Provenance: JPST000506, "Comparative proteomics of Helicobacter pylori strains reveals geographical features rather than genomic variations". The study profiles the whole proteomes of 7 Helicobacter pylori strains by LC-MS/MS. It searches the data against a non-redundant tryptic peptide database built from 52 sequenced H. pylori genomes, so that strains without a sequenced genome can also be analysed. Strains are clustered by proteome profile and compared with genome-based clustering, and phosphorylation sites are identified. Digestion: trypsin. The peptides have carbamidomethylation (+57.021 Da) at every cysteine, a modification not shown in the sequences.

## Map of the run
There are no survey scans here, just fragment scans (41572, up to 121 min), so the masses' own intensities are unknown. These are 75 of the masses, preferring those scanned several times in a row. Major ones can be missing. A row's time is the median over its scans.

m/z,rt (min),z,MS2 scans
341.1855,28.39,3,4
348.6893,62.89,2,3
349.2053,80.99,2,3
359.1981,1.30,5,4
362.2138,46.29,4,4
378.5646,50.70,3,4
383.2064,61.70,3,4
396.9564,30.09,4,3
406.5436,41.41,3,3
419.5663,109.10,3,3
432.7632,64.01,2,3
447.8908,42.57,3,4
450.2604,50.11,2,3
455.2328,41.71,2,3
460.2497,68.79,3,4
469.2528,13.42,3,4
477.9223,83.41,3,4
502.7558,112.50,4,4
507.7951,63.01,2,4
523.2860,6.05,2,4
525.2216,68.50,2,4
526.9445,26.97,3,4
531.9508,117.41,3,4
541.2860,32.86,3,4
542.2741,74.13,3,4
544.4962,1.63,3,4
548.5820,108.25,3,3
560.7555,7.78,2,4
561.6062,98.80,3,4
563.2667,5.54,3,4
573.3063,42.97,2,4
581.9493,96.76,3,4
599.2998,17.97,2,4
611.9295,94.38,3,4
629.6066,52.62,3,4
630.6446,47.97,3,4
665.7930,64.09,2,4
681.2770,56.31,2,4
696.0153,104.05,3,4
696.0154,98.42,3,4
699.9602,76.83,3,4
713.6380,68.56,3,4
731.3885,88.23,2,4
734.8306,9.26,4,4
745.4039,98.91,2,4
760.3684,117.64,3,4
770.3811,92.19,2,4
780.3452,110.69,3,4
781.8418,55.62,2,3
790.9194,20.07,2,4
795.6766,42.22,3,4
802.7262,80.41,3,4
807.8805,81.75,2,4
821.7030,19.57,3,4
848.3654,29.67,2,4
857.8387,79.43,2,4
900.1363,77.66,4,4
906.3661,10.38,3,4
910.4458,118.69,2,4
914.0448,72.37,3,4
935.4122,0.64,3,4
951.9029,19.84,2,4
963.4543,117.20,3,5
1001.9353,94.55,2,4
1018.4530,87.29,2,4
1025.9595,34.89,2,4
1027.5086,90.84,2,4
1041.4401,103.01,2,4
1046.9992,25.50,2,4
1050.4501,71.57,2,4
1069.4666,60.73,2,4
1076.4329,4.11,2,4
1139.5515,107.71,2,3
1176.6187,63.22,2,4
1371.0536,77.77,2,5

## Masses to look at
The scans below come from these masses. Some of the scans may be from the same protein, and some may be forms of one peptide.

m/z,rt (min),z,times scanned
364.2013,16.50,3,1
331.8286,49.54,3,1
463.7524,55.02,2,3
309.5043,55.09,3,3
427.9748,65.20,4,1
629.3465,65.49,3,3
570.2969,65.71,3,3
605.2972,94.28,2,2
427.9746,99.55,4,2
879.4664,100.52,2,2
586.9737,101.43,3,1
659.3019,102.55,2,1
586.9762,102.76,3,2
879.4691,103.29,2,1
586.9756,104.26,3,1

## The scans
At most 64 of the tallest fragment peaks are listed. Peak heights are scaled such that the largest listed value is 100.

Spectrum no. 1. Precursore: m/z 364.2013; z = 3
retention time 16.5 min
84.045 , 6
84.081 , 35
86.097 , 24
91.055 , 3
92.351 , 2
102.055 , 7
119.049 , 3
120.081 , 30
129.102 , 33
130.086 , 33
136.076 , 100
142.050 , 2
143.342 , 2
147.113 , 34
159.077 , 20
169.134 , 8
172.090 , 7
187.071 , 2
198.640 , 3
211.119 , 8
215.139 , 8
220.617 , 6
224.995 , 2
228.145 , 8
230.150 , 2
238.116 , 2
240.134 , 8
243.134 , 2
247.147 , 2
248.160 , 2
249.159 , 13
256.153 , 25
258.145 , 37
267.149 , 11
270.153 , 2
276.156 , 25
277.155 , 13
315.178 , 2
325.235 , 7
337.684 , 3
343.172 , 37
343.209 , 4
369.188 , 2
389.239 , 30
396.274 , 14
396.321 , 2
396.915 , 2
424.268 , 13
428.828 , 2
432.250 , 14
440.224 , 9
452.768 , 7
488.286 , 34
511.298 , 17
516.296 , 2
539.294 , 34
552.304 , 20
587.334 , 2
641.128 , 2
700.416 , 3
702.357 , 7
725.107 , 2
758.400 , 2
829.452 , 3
Peptide call: N(deam)ARPVYLEK, probability 99%
Peaks accounted for:
84.045 , 6 = immonium E-H2O
84.081 , 35 = immonium K-NH3
86.097 , 24 = immonium L/I
91.055 , 3 = n/a
92.351 , 2 = n/a
102.055 , 7 = immonium E
119.049 , 3 = n/a
120.081 , 30 = n/a
129.102 , 33 = y1-H2O
130.086 , 33 = y1-NH3
136.076 , 100 = immonium Y
142.050 , 2 = n/a
143.342 , 2 = n/a
147.113 , 34 = y1
159.077 , 20 = a2
169.134 , 8 = n/a
172.090 , 7 = b3(2+)
187.071 , 2 = b2
198.640 , 3 = n/a
211.119 , 8 = n/a
215.139 , 8 = internal LE-CO
220.617 , 6 = b4(2+)
224.995 , 2 = n/a
228.145 , 8 = internal AR
230.150 , 2 = n/a
238.116 , 2 = n/a
240.134 , 8 = n/a
243.134 , 2 = internal LE
247.147 , 2 = n/a
248.160 , 2 = n/a
249.159 , 13 = internal YL-CO
256.153 , 25 = n/a
258.145 , 37 = y2-H2O
267.149 , 11 = n/a
270.153 , 2 = b5(2+)
276.156 , 25 = y2
277.155 , 13 = internal YL
315.178 , 2 = a3
325.235 , 7 = n/a
337.684 , 3 = n/a
343.172 , 37 = b3
343.209 , 4 = n/a
369.188 , 2 = n/a
389.239 , 30 = y3
396.274 , 14 = n/a
396.321 , 2 = n/a
396.915 , 2 = n/a
424.268 , 13 = internal ARPV
428.828 , 2 = n/a
432.250 , 14 = n/a
440.224 , 9 = b4
452.768 , 7 = y7(2+)
488.286 , 34 = y8(2+)
511.298 , 17 = a5
516.296 , 2 = internal RPVY
539.294 , 34 = b5
552.304 , 20 = y4
587.334 , 2 = n/a
641.128 , 2 = n/a
700.416 , 3 = n/a
702.357 , 7 = b6
725.107 , 2 = n/a
758.400 , 2 = n/a
829.452 , 3 = n/a

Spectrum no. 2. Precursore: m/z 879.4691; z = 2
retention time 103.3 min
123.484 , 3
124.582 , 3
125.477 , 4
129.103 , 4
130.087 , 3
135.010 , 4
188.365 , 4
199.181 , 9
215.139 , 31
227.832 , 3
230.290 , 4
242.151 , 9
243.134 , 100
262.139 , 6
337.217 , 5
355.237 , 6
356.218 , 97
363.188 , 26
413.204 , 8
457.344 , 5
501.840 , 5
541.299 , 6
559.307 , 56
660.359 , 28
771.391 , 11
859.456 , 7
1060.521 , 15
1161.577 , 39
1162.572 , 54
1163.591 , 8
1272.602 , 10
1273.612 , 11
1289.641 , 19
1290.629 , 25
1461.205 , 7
Peptide call: IEIIQTSNAQTPVTDK, probability 55%; alternatively IEILQTSNAQTPVTDK, probability 40%
Mass alone cannot separate the I and L versions.
Peaks accounted for under the best match:
123.484 , 3 = n/a
124.582 , 3 = n/a
125.477 , 4 = n/a
129.103 , 4 = y1-H2O
130.087 , 3 = y1-NH3
135.010 , 4 = n/a
188.365 , 4 = n/a
199.181 , 9 = n/a
215.139 , 31 = a2
227.832 , 3 = n/a
230.290 , 4 = n/a
242.151 , 9 = internal IQ
243.134 , 100 = b2
262.139 , 6 = y2
337.217 , 5 = n/a
355.237 , 6 = internal IIQ
356.218 , 97 = b3
363.188 , 26 = y3
413.204 , 8 = internal PVTD
457.344 , 5 = n/a
501.840 , 5 = n/a
541.299 , 6 = y5-H2O
559.307 , 56 = y5
660.359 , 28 = y6
771.391 , 11 = y7-NH3
859.456 , 7 = y8
1060.521 , 15 = y10
1161.577 , 39 = y11
1162.572 , 54 = y11 iso1
1163.591 , 8 = n/a
1272.602 , 10 = y12-NH3
1273.612 , 11 = y12-NH3 iso1
1289.641 , 19 = y12
1290.629 , 25 = n/a
1461.205 , 7 = n/a

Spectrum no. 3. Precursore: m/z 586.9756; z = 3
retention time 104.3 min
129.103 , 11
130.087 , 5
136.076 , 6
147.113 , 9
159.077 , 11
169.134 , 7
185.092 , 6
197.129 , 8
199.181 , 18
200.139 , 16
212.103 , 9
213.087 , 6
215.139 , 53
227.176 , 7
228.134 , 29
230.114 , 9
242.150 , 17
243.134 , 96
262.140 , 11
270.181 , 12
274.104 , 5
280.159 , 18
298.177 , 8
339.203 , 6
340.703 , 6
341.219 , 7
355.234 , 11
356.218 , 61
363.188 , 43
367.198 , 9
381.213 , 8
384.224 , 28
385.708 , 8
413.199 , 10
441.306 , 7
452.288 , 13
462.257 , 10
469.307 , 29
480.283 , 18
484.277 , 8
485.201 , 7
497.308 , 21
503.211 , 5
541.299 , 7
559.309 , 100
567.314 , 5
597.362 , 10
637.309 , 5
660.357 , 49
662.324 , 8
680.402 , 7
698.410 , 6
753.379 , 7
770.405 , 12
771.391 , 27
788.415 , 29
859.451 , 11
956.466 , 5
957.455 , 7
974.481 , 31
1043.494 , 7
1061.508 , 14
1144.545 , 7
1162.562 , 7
Peptide call: IEIIQTSN(deam)AQTPVTDK, probability 65%; alternatively IEILQTSN(deam)AQTPVTDK, probability 35%
Mass alone cannot separate the I and L versions.
Peaks accounted for under the best match:
129.103 , 11 = y1-H2O
130.087 , 5 = y1-NH3
136.076 , 6 = n/a
147.113 , 9 = y1
159.077 , 11 = n/a
169.134 , 7 = internal PV-CO
185.092 , 6 = n/a
197.129 , 8 = internal PV
199.181 , 18 = internal II-CO
200.139 , 16 = n/a
212.103 , 9 = internal QT-H2O
213.087 , 6 = n/a
215.139 , 53 = a2
227.176 , 7 = internal II
228.134 , 29 = n/a
230.114 , 9 = internal QT
242.150 , 17 = internal IQ
243.134 , 96 = b2
262.140 , 11 = y2
270.181 , 12 = n/a
274.104 , 5 = internal SN(deam)A
280.159 , 18 = y5(2+)
298.177 , 8 = internal TPV
339.203 , 6 = n/a
340.703 , 6 = n/a
341.219 , 7 = n/a
355.234 , 11 = internal IIQ
356.218 , 61 = b3
363.188 , 43 = y3
367.198 , 9 = n/a
381.213 , 8 = n/a
384.224 , 28 = n/a
385.708 , 8 = y7-H2O(2+)
413.199 , 10 = n/a
441.306 , 7 = a4
452.288 , 13 = n/a
462.257 , 10 = y4
469.307 , 29 = b4
480.283 , 18 = n/a
484.277 , 8 = internal EIIQ
485.201 , 7 = n/a
497.308 , 21 = n/a
503.211 , 5 = n/a
541.299 , 7 = y5-H2O
559.309 , 100 = y5
567.314 , 5 = n/a
597.362 , 10 = b5
637.309 , 5 = n/a
660.357 , 49 = y6
662.324 , 8 = n/a
680.402 , 7 = b6-H2O
698.410 , 6 = b6
753.379 , 7 = n/a
770.405 , 12 = y7-H2O
771.391 , 27 = y7-NH3
788.415 , 29 = y7
859.451 , 11 = y8
956.466 , 5 = y9-H2O
957.455 , 7 = y9-NH3
974.481 , 31 = y9
1043.494 , 7 = y10-H2O
1061.508 , 14 = y10
1144.545 , 7 = y11-H2O
1162.562 , 7 = y11

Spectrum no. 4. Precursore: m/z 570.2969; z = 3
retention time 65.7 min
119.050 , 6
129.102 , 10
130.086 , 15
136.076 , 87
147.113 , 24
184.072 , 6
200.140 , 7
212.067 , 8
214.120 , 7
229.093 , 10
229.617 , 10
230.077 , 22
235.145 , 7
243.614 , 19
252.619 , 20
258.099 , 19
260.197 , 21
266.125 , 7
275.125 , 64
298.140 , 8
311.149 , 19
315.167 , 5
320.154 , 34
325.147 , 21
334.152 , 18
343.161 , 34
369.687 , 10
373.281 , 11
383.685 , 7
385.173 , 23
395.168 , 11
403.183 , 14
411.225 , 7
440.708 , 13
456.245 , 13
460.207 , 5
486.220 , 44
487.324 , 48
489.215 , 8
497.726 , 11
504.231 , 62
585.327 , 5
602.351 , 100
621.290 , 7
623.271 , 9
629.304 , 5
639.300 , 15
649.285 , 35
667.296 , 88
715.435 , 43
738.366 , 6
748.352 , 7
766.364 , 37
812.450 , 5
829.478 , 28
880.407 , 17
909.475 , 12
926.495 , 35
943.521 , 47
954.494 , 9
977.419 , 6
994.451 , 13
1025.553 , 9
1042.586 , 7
Peptide call: HHQTYVNDLNNLIK, probability 50%; alternatively HHQTYVDNLNNLIK, probability 25%; alternatively something unlisted, probability 25%
The peaks leave doubt about the order of one residue pair.
Peaks accounted for under the best match:
119.050 , 6 = n/a
129.102 , 10 = y1-H2O
130.086 , 15 = y1-NH3
136.076 , 87 = immonium Y
147.113 , 24 = y1
184.072 , 6 = n/a
200.140 , 7 = n/a
212.067 , 8 = n/a
214.120 , 7 = internal VN
229.093 , 10 = internal NN
229.617 , 10 = n/a
230.077 , 22 = internal ND
235.145 , 7 = n/a
243.614 , 19 = b4-H2O(2+)
252.619 , 20 = b4(2+)
258.099 , 19 = n/a
260.197 , 21 = y2
266.125 , 7 = internal HQ
275.125 , 64 = b2
298.140 , 8 = n/a
311.149 , 19 = n/a
315.167 , 5 = n/a
320.154 , 34 = n/a
325.147 , 21 = b5-H2O(2+)
334.152 , 18 = b5(2+)
343.161 , 34 = internal NDL
369.687 , 10 = n/a
373.281 , 11 = y3
383.685 , 7 = b6(2+)
385.173 , 23 = b3-H2O
395.168 , 11 = n/a
403.183 , 14 = b3
411.225 , 7 = n/a
440.708 , 13 = b7(2+)
456.245 , 13 = n/a
460.207 , 5 = n/a
486.220 , 44 = b4-H2O
487.324 , 48 = y4
489.215 , 8 = b8-H2O(2+)
497.726 , 11 = n/a
504.231 , 62 = b4
585.327 , 5 = n/a
602.351 , 100 = n/a
621.290 , 7 = n/a
623.271 , 9 = n/a
629.304 , 5 = n/a
639.300 , 15 = a5
649.285 , 35 = b5-H2O
667.296 , 88 = b5
715.435 , 43 = n/a
738.366 , 6 = a6
748.352 , 7 = b6-H2O
766.364 , 37 = b6
812.450 , 5 = y7-NH3
829.478 , 28 = y7
880.407 , 17 = b7
909.475 , 12 = n/a
926.495 , 35 = y8-NH3
943.521 , 47 = y8
954.494 , 9 = n/a
977.419 , 6 = b8-H2O
994.451 , 13 = n/a
1025.553 , 9 = y9-NH3
1042.586 , 7 = y9

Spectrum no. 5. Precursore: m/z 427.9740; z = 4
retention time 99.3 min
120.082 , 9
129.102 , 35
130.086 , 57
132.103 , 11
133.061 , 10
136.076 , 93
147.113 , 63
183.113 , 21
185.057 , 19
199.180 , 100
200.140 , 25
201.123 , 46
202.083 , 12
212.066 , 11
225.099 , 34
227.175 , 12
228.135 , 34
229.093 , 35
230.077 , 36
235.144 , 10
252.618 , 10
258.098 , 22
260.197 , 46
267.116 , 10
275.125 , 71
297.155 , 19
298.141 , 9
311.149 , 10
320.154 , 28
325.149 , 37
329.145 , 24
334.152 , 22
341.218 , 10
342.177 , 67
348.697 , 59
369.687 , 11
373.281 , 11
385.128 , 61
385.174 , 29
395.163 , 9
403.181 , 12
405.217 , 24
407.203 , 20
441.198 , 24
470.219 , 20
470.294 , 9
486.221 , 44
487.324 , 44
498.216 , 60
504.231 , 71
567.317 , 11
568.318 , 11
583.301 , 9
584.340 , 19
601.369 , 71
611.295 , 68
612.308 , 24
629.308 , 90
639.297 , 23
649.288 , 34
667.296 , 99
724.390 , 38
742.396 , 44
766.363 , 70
Peptide call: HHQTYVDNLNNLIK, probability 99%
Peaks accounted for:
120.082 , 9 = n/a
129.102 , 35 = y1-H2O
130.086 , 57 = y1-NH3
132.103 , 11 = n/a
133.061 , 10 = n/a
136.076 , 93 = immonium Y
147.113 , 63 = y1
183.113 , 21 = n/a
185.057 , 19 = n/a
199.180 , 100 = internal LI-CO
200.140 , 25 = internal NL-CO
201.123 , 46 = n/a
202.083 , 12 = internal DN-CO
212.066 , 11 = n/a
225.099 , 34 = n/a
227.175 , 12 = internal LI
228.135 , 34 = internal NL
229.093 , 35 = internal NN
230.077 , 36 = internal DN
235.144 , 10 = n/a
252.618 , 10 = b4(2+)
258.098 , 22 = n/a
260.197 , 46 = y2
267.116 , 10 = n/a
275.125 , 71 = b2
297.155 , 19 = n/a
298.141 , 9 = n/a
311.149 , 10 = n/a
320.154 , 28 = n/a
325.149 , 37 = b5-H2O(2+)
329.145 , 24 = internal VDN
334.152 , 22 = b5(2+)
341.218 , 10 = internal NLI
342.177 , 67 = internal NLN
348.697 , 59 = n/a
369.687 , 11 = n/a
373.281 , 11 = y3
385.128 , 61 = n/a
385.174 , 29 = b3-H2O
395.163 , 9 = n/a
403.181 , 12 = b3
405.217 , 24 = n/a
407.203 , 20 = n/a
441.198 , 24 = b7(2+)
470.219 , 20 = n/a
470.294 , 9 = y4-NH3
486.221 , 44 = b4-H2O
487.324 , 44 = y4
498.216 , 60 = b8(2+)
504.231 , 71 = b4
567.317 , 11 = n/a
568.318 , 11 = n/a
583.301 , 9 = n/a
584.340 , 19 = y5-NH3
601.369 , 71 = y5
611.295 , 68 = n/a
612.308 , 24 = n/a
629.308 , 90 = n/a
639.297 , 23 = a5
649.288 , 34 = b5-H2O
667.296 , 99 = b5
724.390 , 38 = n/a
742.396 , 44 = n/a
766.363 , 70 = b6

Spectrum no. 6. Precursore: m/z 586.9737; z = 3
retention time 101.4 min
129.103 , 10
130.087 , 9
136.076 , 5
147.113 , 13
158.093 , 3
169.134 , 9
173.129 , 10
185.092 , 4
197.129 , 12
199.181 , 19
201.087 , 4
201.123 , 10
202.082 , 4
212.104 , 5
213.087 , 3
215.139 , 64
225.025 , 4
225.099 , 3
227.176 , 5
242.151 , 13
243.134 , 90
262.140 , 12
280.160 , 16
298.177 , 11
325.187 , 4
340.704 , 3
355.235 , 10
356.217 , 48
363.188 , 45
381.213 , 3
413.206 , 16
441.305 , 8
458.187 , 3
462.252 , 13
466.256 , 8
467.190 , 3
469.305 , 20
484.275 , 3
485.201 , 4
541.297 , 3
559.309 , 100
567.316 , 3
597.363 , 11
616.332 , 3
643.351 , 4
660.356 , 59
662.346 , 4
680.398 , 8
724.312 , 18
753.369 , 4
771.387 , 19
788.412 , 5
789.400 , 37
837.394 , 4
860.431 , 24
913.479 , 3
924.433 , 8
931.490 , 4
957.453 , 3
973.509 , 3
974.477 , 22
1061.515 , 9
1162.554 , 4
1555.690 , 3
Peptide call: IEIIQTSNAQ(deam)TPVTDK, probability 65%; alternatively IEILQTSNAQ(deam)TPVTDK, probability 35%
Mass alone cannot separate the I and L versions.
Peaks accounted for under the best match:
129.103 , 10 = y1-H2O
130.087 , 9 = y1-NH3
136.076 , 5 = n/a
147.113 , 13 = y1
158.093 , 3 = n/a
169.134 , 9 = internal PV-CO
173.129 , 10 = internal VT-CO
185.092 , 4 = n/a
197.129 , 12 = internal PV
199.181 , 19 = internal II-CO
201.087 , 4 = internal AQ(deam)
201.123 , 10 = internal VT
202.082 , 4 = internal SN
212.104 , 5 = n/a
213.087 , 3 = n/a
215.139 , 64 = a2
225.025 , 4 = n/a
225.099 , 3 = n/a
227.176 , 5 = internal II
242.151 , 13 = internal IQ
243.134 , 90 = b2
262.140 , 12 = y2
280.160 , 16 = y5(2+)
298.177 , 11 = internal TPV
325.187 , 4 = n/a
340.704 , 3 = n/a
355.235 , 10 = internal IIQ
356.217 , 48 = b3
363.188 , 45 = y3
381.213 , 3 = n/a
413.206 , 16 = internal PVTD
441.305 , 8 = a4
458.187 , 3 = n/a
462.252 , 13 = y4
466.256 , 8 = n/a
467.190 , 3 = n/a
469.305 , 20 = b4
484.275 , 3 = internal EIIQ
485.201 , 4 = n/a
541.297 , 3 = y5-H2O
559.309 , 100 = y5
567.316 , 3 = n/a
597.363 , 11 = b5
616.332 , 3 = n/a
643.351 , 4 = n/a
660.356 , 59 = y6
662.346 , 4 = n/a
680.398 , 8 = b6-H2O
724.312 , 18 = n/a
753.369 , 4 = n/a
771.387 , 19 = y7-H2O
788.412 , 5 = n/a
789.400 , 37 = y7
837.394 , 4 = n/a
860.431 , 24 = y8
913.479 , 3 = n/a
924.433 , 8 = n/a
931.490 , 4 = n/a
957.453 , 3 = y9-NH3
973.509 , 3 = n/a
974.477 , 22 = y9
1061.515 , 9 = y10
1162.554 , 4 = y11
1555.690 , 3 = n/a

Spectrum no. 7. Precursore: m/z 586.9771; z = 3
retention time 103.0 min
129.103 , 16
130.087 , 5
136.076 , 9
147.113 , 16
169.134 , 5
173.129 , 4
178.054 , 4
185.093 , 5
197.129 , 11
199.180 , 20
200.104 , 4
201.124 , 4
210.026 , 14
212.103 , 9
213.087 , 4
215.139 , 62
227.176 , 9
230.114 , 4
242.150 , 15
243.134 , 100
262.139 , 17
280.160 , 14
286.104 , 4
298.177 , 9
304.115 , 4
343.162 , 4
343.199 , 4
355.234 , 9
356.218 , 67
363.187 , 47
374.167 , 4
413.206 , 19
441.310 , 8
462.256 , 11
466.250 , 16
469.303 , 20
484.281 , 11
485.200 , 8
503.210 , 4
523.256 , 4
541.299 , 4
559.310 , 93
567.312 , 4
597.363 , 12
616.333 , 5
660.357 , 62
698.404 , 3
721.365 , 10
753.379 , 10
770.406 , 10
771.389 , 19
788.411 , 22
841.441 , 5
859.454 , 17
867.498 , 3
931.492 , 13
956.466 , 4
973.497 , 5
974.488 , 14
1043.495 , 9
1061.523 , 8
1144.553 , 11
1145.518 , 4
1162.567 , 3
Peptide call: IEIIQTSN(deam)AQTPVTDK, probability 60%; alternatively IEILQTSN(deam)AQTPVTDK, probability 30%
Mass alone cannot separate the I and L versions.
Peaks accounted for under the best match:
129.103 , 16 = y1-H2O
130.087 , 5 = y1-NH3
136.076 , 9 = n/a
147.113 , 16 = y1
169.134 , 5 = internal PV-CO
173.129 , 4 = internal VT-CO
178.054 , 4 = n/a
185.093 , 5 = n/a
197.129 , 11 = internal PV
199.180 , 20 = internal II-CO
200.104 , 4 = internal AQ
201.124 , 4 = internal VT
210.026 , 14 = n/a
212.103 , 9 = internal QT-H2O
213.087 , 4 = n/a
215.139 , 62 = a2
227.176 , 9 = internal II
230.114 , 4 = internal QT
242.150 , 15 = internal IQ
243.134 , 100 = b2
262.139 , 17 = y2
280.160 , 14 = y5(2+)
286.104 , 4 = internal TSN(deam)-H2O
298.177 , 9 = internal TPV
304.115 , 4 = internal TSN(deam)
343.162 , 4 = n/a
343.199 , 4 = internal IQT
355.234 , 9 = internal IIQ
356.218 , 67 = b3
363.187 , 47 = y3
374.167 , 4 = n/a
413.206 , 19 = internal PVTD
441.310 , 8 = a4
462.256 , 11 = y4
466.250 , 16 = n/a
469.303 , 20 = b4
484.281 , 11 = internal EIIQ
485.200 , 8 = n/a
503.210 , 4 = n/a
523.256 , 4 = n/a
541.299 , 4 = y5-H2O
559.310 , 93 = y5
567.312 , 4 = n/a
597.363 , 12 = b5
616.333 , 5 = n/a
660.357 , 62 = y6
698.404 , 3 = b6
721.365 , 10 = n/a
753.379 , 10 = n/a
770.406 , 10 = y7-H2O
771.389 , 19 = y7-NH3
788.411 , 22 = y7
841.441 , 5 = y8-H2O
859.454 , 17 = y8
867.498 , 3 = n/a
931.492 , 13 = n/a
956.466 , 4 = y9-H2O
973.497 , 5 = n/a
974.488 , 14 = y9
1043.495 , 9 = y10-H2O
1061.523 , 8 = y10
1144.553 , 11 = y11-H2O
1145.518 , 4 = y11-NH3
1162.567 , 3 = y11

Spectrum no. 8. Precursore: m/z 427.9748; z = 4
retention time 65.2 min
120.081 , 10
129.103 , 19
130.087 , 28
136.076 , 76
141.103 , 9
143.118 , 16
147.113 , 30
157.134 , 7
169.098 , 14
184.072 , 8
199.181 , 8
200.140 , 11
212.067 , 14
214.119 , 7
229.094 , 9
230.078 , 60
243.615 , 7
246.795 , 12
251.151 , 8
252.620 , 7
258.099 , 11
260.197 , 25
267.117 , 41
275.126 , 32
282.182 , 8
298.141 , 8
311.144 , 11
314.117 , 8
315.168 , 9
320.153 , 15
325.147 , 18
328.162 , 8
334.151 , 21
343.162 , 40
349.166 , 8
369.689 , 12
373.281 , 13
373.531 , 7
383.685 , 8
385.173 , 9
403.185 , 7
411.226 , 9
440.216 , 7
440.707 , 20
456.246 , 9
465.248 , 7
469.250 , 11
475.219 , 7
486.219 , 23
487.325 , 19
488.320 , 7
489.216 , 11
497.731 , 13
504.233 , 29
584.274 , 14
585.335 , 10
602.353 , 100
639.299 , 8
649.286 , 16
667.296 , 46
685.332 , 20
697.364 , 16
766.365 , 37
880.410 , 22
Same precursor as scan 5, but 34 min earlier. The peaks in common include that scan's b4(2+), b5, b5(2+), b6, y1, y2, y3 and y4.
Peptide call: HHQTYVDNLNNLIK, probability 98%
Peaks accounted for:
120.081 , 10 = n/a
129.103 , 19 = y1-H2O
130.087 , 28 = y1-NH3
136.076 , 76 = immonium Y
141.103 , 9 = n/a
143.118 , 16 = n/a
147.113 , 30 = y1
157.134 , 7 = n/a
169.098 , 14 = n/a
184.072 , 8 = n/a
199.181 , 8 = n/a
200.140 , 11 = n/a
212.067 , 14 = n/a
214.119 , 7 = n/a
229.094 , 9 = internal NN
230.078 , 60 = internal DN
243.615 , 7 = b4-H2O(2+)
246.795 , 12 = n/a
251.151 , 8 = n/a
252.620 , 7 = b4(2+)
258.099 , 11 = n/a
260.197 , 25 = y2
267.117 , 41 = n/a
275.126 , 32 = b2
282.182 , 8 = n/a
298.141 , 8 = n/a
311.144 , 11 = n/a
314.117 , 8 = n/a
315.168 , 9 = n/a
320.153 , 15 = n/a
325.147 , 18 = b5-H2O(2+)
328.162 , 8 = n/a
334.151 , 21 = b5(2+)
343.162 , 40 = internal DNL
349.166 , 8 = n/a
369.689 , 12 = n/a
373.281 , 13 = y3
373.531 , 7 = n/a
383.685 , 8 = b6(2+)
385.173 , 9 = b3-H2O
403.185 , 7 = b3
411.226 , 9 = n/a
440.216 , 7 = n/a
440.707 , 20 = n/a
456.246 , 9 = n/a
465.248 , 7 = n/a
469.250 , 11 = n/a
475.219 , 7 = n/a
486.219 , 23 = b4-H2O
487.325 , 19 = y4
488.320 , 7 = n/a
489.216 , 11 = b8-H2O(2+)
497.731 , 13 = n/a
504.233 , 29 = b4
584.274 , 14 = n/a
585.335 , 10 = n/a
602.353 , 100 = n/a
639.299 , 8 = a5
649.286 , 16 = b5-H2O
667.296 , 46 = b5
685.332 , 20 = n/a
697.364 , 16 = n/a
766.365 , 37 = b6
880.410 , 22 = n/a

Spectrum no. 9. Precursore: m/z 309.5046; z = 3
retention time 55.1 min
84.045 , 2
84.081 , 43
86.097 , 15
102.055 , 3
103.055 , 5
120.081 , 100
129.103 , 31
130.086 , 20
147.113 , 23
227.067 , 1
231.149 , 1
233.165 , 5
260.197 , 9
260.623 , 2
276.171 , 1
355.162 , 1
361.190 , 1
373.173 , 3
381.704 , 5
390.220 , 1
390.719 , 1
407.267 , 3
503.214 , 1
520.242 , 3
Peptide call: FKEDFIK, probability 80%; alternatively FKEDFLK, probability 15%
Mass alone cannot separate the I and L versions.
Peaks accounted for under the best match:
84.045 , 2 = immonium E-H2O
84.081 , 43 = immonium K-NH3
86.097 , 15 = immonium L/I
102.055 , 3 = immonium E
103.055 , 5 = n/a
120.081 , 100 = immonium F
129.103 , 31 = y1-H2O
130.086 , 20 = y1-NH3
147.113 , 23 = y1
227.067 , 1 = n/a
231.149 , 1 = n/a
233.165 , 5 = n/a
260.197 , 9 = y2
260.623 , 2 = b4(2+)
276.171 , 1 = b2
355.162 , 1 = internal KED-H2O
361.190 , 1 = n/a
373.173 , 3 = internal KED
381.704 , 5 = y6-NH3(2+)
390.220 , 1 = y6(2+)
390.719 , 1 = n/a
407.267 , 3 = y3
503.214 , 1 = b4-NH3
520.242 , 3 = b4

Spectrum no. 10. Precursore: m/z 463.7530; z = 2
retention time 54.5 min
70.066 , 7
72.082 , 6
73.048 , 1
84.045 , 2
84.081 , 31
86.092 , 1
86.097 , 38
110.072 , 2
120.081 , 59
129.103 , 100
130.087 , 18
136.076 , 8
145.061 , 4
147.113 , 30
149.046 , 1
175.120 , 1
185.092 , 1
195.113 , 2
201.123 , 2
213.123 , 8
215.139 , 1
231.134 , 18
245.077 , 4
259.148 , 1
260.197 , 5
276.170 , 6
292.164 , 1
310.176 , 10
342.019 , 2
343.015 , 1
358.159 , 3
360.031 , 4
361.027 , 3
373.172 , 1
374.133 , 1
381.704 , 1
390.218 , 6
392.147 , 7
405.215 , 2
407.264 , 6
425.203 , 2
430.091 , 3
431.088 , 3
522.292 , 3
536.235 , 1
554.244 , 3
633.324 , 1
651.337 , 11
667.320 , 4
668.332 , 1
Peptide call: FKEDFIK, probability 80%; alternatively FKEDFLK, probability 15%
Mass alone cannot separate the I and L versions.
Peaks accounted for under the best match:
70.066 , 7 = n/a
72.082 , 6 = n/a
73.048 , 1 = n/a
84.045 , 2 = immonium E-H2O
84.081 , 31 = immonium K-NH3
86.092 , 1 = n/a
86.097 , 38 = immonium L/I
110.072 , 2 = n/a
120.081 , 59 = immonium F
129.103 , 100 = y1-H2O
130.087 , 18 = y1-NH3
136.076 , 8 = n/a
145.061 , 4 = n/a
147.113 , 30 = y1
149.046 , 1 = n/a
175.120 , 1 = n/a
185.092 , 1 = n/a
195.113 , 2 = n/a
201.123 , 2 = n/a
213.123 , 8 = n/a
215.139 , 1 = n/a
231.134 , 18 = n/a
245.077 , 4 = internal ED
259.148 , 1 = b2-NH3
260.197 , 5 = y2
276.170 , 6 = b2
292.164 , 1 = n/a
310.176 , 10 = n/a
342.019 , 2 = n/a
343.015 , 1 = n/a
358.159 , 3 = n/a
360.031 , 4 = n/a
361.027 , 3 = n/a
373.172 , 1 = internal KED
374.133 , 1 = internal EDF-H2O
381.704 , 1 = y6-NH3(2+)
390.218 , 6 = y6(2+)
392.147 , 7 = internal EDF
405.215 , 2 = b3
407.264 , 6 = y3
425.203 , 2 = n/a
430.091 , 3 = n/a
431.088 , 3 = n/a
522.292 , 3 = y4
536.235 , 1 = n/a
554.244 , 3 = n/a
633.324 , 1 = y5-H2O
651.337 , 11 = y5
667.320 , 4 = b5
668.332 , 1 = n/a

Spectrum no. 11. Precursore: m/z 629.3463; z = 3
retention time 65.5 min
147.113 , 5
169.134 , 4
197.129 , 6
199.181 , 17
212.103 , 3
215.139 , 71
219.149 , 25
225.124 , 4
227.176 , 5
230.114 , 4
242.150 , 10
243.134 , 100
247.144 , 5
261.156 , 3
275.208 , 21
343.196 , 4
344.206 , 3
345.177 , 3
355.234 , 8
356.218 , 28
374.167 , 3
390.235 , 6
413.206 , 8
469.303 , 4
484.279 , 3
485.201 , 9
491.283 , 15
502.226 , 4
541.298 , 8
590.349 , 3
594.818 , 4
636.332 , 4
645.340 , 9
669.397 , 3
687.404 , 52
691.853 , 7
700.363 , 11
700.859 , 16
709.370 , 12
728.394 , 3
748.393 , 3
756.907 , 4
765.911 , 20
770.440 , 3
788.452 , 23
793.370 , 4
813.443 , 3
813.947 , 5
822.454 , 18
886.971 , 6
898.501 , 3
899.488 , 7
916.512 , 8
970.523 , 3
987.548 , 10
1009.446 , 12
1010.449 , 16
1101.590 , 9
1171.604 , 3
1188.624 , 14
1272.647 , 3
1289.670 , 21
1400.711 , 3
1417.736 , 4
Peptide call: IEIIQTSNAQTPVTDKK, probability 55%; alternatively IEILQTSNAQTPVTDKK, probability 40%
Mass alone cannot separate the I and L versions.
Peaks accounted for under the best match:
147.113 , 5 = y1
169.134 , 4 = internal PV-CO
197.129 , 6 = internal PV
199.181 , 17 = internal II-CO
212.103 , 3 = internal QT-H2O
215.139 , 71 = a2
219.149 , 25 = n/a
225.124 , 4 = b2-H2O
227.176 , 5 = internal II
230.114 , 4 = internal QT
242.150 , 10 = internal IQ
243.134 , 100 = b2
247.144 , 5 = n/a
261.156 , 3 = n/a
275.208 , 21 = y2
343.196 , 4 = internal IQT
344.206 , 3 = y6(2+)
345.177 , 3 = internal TDK
355.234 , 8 = internal IIQ
356.218 , 28 = b3
374.167 , 3 = internal TSNA
390.235 , 6 = y3
413.206 , 8 = internal PVTD
469.303 , 4 = b4
484.279 , 3 = internal EIIQ
485.201 , 9 = n/a
491.283 , 15 = y4
502.226 , 4 = n/a
541.298 , 8 = internal PVTDK
590.349 , 3 = y5
594.818 , 4 = y11(2+)
636.332 , 4 = y12-H2O(2+)
645.340 , 9 = y12(2+)
669.397 , 3 = y6-H2O
687.404 , 52 = y6
691.853 , 7 = n/a
700.363 , 11 = y13-H2O(2+)
700.859 , 16 = y13-NH3(2+)
709.370 , 12 = y13(2+)
728.394 , 3 = n/a
748.393 , 3 = n/a
756.907 , 4 = y14-H2O(2+)
765.911 , 20 = y14(2+)
770.440 , 3 = y7-H2O
788.452 , 23 = y7
793.370 , 4 = n/a
813.443 , 3 = y15-H2O(2+)
813.947 , 5 = y15-NH3(2+)
822.454 , 18 = y15(2+)
886.971 , 6 = y16(2+)
898.501 , 3 = y8-H2O
899.488 , 7 = b8
916.512 , 8 = y8
970.523 , 3 = b9
987.548 , 10 = y9
1009.446 , 12 = n/a
1010.449 , 16 = n/a
1101.590 , 9 = y10
1171.604 , 3 = y11-NH3
1188.624 , 14 = y11
1272.647 , 3 = y12-NH3
1289.670 , 21 = y12
1400.711 , 3 = y13-NH3
1417.736 , 4 = y13

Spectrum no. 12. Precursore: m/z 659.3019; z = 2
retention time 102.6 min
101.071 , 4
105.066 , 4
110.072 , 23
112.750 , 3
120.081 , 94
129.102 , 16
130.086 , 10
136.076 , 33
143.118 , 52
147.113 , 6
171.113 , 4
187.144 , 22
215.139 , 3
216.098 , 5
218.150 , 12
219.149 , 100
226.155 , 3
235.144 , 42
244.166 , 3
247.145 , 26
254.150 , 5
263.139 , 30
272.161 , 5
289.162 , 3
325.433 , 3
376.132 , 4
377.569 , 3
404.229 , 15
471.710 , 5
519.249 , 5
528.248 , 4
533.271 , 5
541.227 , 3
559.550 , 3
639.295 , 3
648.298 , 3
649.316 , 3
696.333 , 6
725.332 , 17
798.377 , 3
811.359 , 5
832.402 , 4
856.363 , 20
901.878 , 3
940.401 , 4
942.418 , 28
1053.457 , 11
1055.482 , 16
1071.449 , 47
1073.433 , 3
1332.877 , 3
Peptide call: FVSQCYEWAK, probability 99%
Peaks accounted for:
101.071 , 4 = immonium Q
105.066 , 4 = n/a
110.072 , 23 = n/a
112.750 , 3 = n/a
120.081 , 94 = immonium F
129.102 , 16 = y1-H2O
130.086 , 10 = y1-NH3
136.076 , 33 = immonium Y
143.118 , 52 = n/a
147.113 , 6 = y1
171.113 , 4 = n/a
187.144 , 22 = n/a
215.139 , 3 = n/a
216.098 , 5 = internal SQ
218.150 , 12 = y2
219.149 , 100 = a2
226.155 , 3 = n/a
235.144 , 42 = n/a
244.166 , 3 = n/a
247.145 , 26 = b2
254.150 , 5 = n/a
263.139 , 30 = n/a
272.161 , 5 = n/a
289.162 , 3 = n/a
325.433 , 3 = n/a
376.132 , 4 = n/a
377.569 , 3 = n/a
404.229 , 15 = y3
471.710 , 5 = n/a
519.249 , 5 = n/a
528.248 , 4 = n/a
533.271 , 5 = y4
541.227 , 3 = n/a
559.550 , 3 = n/a
639.295 , 3 = n/a
648.298 , 3 = n/a
649.316 , 3 = n/a
696.333 , 6 = y5
725.332 , 17 = n/a
798.377 , 3 = n/a
811.359 , 5 = n/a
832.402 , 4 = n/a
856.363 , 20 = y6
901.878 , 3 = n/a
940.401 , 4 = n/a
942.418 , 28 = n/a
1053.457 , 11 = y8-H2O
1055.482 , 16 = n/a
1071.449 , 47 = y8
1073.433 , 3 = n/a
1332.877 , 3 = n/a

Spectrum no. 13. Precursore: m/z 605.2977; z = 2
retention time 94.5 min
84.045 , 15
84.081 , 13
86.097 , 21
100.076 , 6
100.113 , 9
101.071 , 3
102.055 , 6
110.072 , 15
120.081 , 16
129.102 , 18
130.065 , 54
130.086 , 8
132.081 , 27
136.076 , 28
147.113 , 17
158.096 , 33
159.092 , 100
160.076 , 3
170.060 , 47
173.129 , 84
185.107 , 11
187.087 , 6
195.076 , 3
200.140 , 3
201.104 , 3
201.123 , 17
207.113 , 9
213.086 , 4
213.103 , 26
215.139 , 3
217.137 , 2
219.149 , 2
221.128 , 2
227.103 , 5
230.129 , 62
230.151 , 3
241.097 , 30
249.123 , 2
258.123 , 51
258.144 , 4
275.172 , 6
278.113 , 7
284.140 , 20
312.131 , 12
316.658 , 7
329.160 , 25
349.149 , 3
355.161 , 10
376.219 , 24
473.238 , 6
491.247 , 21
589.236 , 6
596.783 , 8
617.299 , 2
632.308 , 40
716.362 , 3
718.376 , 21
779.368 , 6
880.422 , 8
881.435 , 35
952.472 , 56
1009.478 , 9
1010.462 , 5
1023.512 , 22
Peptide call: WAAYNLDTQK, probability 99%
Peaks accounted for:
84.045 , 15 = immonium Q-NH3
84.081 , 13 = immonium K-NH3
86.097 , 21 = immonium L/I
100.076 , 6 = n/a
100.113 , 9 = n/a
101.071 , 3 = immonium Q
102.055 , 6 = n/a
110.072 , 15 = n/a
120.081 , 16 = n/a
129.102 , 18 = y1-H2O
130.065 , 54 = n/a
130.086 , 8 = y1-NH3
132.081 , 27 = n/a
136.076 , 28 = immonium Y
147.113 , 17 = y1
158.096 , 33 = n/a
159.092 , 100 = immonium W
160.076 , 3 = n/a
170.060 , 47 = n/a
173.129 , 84 = n/a
185.107 , 11 = n/a
187.087 , 6 = n/a
195.076 , 3 = n/a
200.140 , 3 = n/a
201.104 , 3 = n/a
201.123 , 17 = n/a
207.113 , 9 = n/a
213.086 , 4 = n/a
213.103 , 26 = n/a
215.139 , 3 = n/a
217.137 , 2 = n/a
219.149 , 2 = n/a
221.128 , 2 = n/a
227.103 , 5 = n/a
230.129 , 62 = a2
230.151 , 3 = n/a
241.097 , 30 = n/a
249.123 , 2 = n/a
258.123 , 51 = b2
258.144 , 4 = y2-NH3
275.172 , 6 = y2
278.113 , 7 = internal YN
284.140 , 20 = n/a
312.131 , 12 = n/a
316.658 , 7 = n/a
329.160 , 25 = b3
349.149 , 3 = internal AYN
355.161 , 10 = n/a
376.219 , 24 = y3
473.238 , 6 = y4-H2O
491.247 , 21 = y4
589.236 , 6 = b5-NH3
596.783 , 8 = parent-NH3(2+)
617.299 , 2 = n/a
632.308 , 40 = n/a
716.362 , 3 = n/a
718.376 , 21 = y6
779.368 , 6 = n/a
880.422 , 8 = n/a
881.435 , 35 = y7
952.472 , 56 = y8
1009.478 , 9 = n/a
1010.462 , 5 = n/a
1023.512 , 22 = y9

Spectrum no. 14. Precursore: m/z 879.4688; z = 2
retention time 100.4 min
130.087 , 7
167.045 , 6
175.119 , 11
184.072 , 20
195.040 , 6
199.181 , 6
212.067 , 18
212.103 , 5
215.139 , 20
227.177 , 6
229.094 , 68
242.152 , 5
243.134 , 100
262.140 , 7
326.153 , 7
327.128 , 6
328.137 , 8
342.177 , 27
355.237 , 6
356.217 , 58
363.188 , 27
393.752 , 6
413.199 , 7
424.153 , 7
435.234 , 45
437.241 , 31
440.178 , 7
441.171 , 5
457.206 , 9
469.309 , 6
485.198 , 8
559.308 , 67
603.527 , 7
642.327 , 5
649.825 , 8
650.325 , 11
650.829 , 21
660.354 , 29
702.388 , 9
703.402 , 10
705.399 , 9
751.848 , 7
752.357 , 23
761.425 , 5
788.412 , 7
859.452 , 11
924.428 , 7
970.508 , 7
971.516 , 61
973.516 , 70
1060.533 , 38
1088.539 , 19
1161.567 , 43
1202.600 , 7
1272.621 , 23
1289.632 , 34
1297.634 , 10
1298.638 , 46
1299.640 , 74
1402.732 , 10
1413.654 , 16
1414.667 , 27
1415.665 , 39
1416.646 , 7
Peptide call: IEIIQTSNAQTPVTDK, probability 55%; alternatively IEILQTSNAQTPVTDK, probability 40%
Mass alone cannot separate the I and L versions.
Peaks accounted for under the best match:
130.087 , 7 = y1-NH3
167.045 , 6 = n/a
175.119 , 11 = n/a
184.072 , 20 = n/a
195.040 , 6 = n/a
199.181 , 6 = n/a
212.067 , 18 = n/a
212.103 , 5 = n/a
215.139 , 20 = a2
227.177 , 6 = n/a
229.094 , 68 = n/a
242.152 , 5 = n/a
243.134 , 100 = b2
262.140 , 7 = y2
326.153 , 7 = n/a
327.128 , 6 = n/a
328.137 , 8 = n/a
342.177 , 27 = n/a
355.237 , 6 = internal IIQ
356.217 , 58 = b3
363.188 , 27 = y3
393.752 , 6 = n/a
413.199 , 7 = n/a
424.153 , 7 = n/a
435.234 , 45 = n/a
437.241 , 31 = n/a
440.178 , 7 = n/a
441.171 , 5 = n/a
457.206 , 9 = n/a
469.309 , 6 = b4
485.198 , 8 = n/a
559.308 , 67 = y5
603.527 , 7 = n/a
642.327 , 5 = n/a
649.825 , 8 = n/a
650.325 , 11 = n/a
650.829 , 21 = n/a
660.354 , 29 = y6
702.388 , 9 = n/a
703.402 , 10 = n/a
705.399 , 9 = n/a
751.848 , 7 = n/a
752.357 , 23 = n/a
761.425 , 5 = n/a
788.412 , 7 = y7
859.452 , 11 = y8
924.428 , 7 = n/a
970.508 , 7 = b9
971.516 , 61 = n/a
973.516 , 70 = n/a
1060.533 , 38 = y10
1088.539 , 19 = n/a
1161.567 , 43 = y11
1202.600 , 7 = n/a
1272.621 , 23 = y12-NH3
1289.632 , 34 = y12
1297.634 , 10 = n/a
1298.638 , 46 = n/a
1299.640 , 74 = n/a
1402.732 , 10 = y13
1413.654 , 16 = n/a
1414.667 , 27 = n/a
1415.665 , 39 = n/a
1416.646 , 7 = n/a

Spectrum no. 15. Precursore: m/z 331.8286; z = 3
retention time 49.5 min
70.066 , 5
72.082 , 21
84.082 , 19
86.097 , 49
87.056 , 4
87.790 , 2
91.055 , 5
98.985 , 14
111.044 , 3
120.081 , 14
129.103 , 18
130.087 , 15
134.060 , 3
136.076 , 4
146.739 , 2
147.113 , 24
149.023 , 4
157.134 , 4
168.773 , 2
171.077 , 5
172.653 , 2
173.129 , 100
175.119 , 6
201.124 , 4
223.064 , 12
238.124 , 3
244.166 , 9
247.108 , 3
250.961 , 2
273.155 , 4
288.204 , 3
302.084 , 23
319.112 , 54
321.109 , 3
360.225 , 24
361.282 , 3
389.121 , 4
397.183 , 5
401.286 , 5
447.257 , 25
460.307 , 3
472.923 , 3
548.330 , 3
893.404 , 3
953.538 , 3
Peptide call: no peptide assigned

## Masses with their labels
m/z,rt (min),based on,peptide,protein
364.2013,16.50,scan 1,N(deam)ARPVYLEK,sodB
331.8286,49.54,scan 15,unlabelled,-
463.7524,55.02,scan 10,FKEDFIK (I or L uncertain),sodB
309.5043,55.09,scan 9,FKEDFIK (I or L uncertain),sodB
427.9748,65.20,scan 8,HHQTYVDNLNNLIK,sodB (or a close relative)
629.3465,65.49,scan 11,IEIIQTSNAQTPVTDKK (I or L uncertain),sodB
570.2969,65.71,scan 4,HHQTYVNDLNNLIK (only a guess),-
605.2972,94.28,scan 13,WAAYNLDTQK,sodB
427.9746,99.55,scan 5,HHQTYVDNLNNLIK,sodB (or a close relative)
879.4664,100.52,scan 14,IEIIQTSNAQTPVTDK (I or L uncertain),sodB
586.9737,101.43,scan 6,IEIIQTSNAQ(deam)TPVTDK (I or L uncertain),sodB
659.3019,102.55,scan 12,FVSQCYEWAK,sodB
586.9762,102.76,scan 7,IEIIQTSN(deam)AQTPVTDK (I or L uncertain),sodB
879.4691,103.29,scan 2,IEIIQTSNAQTPVTDK (I or L uncertain),sodB
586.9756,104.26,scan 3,IEIIQTSN(deam)AQTPVTDK (I or L uncertain),sodB

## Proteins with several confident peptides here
- Scans 1, 2, 3, 5, 6, 7, 8, 9, 10, 11, 12, 13 and 14: 7 peptides of Superoxide dismutase [Fe] (sodB, P43312). These scans cover residues 30-43, 105-111, 123-149, 168-176 and 185-194 of its 213 residues. 1 of the peptides could also come from a close relative.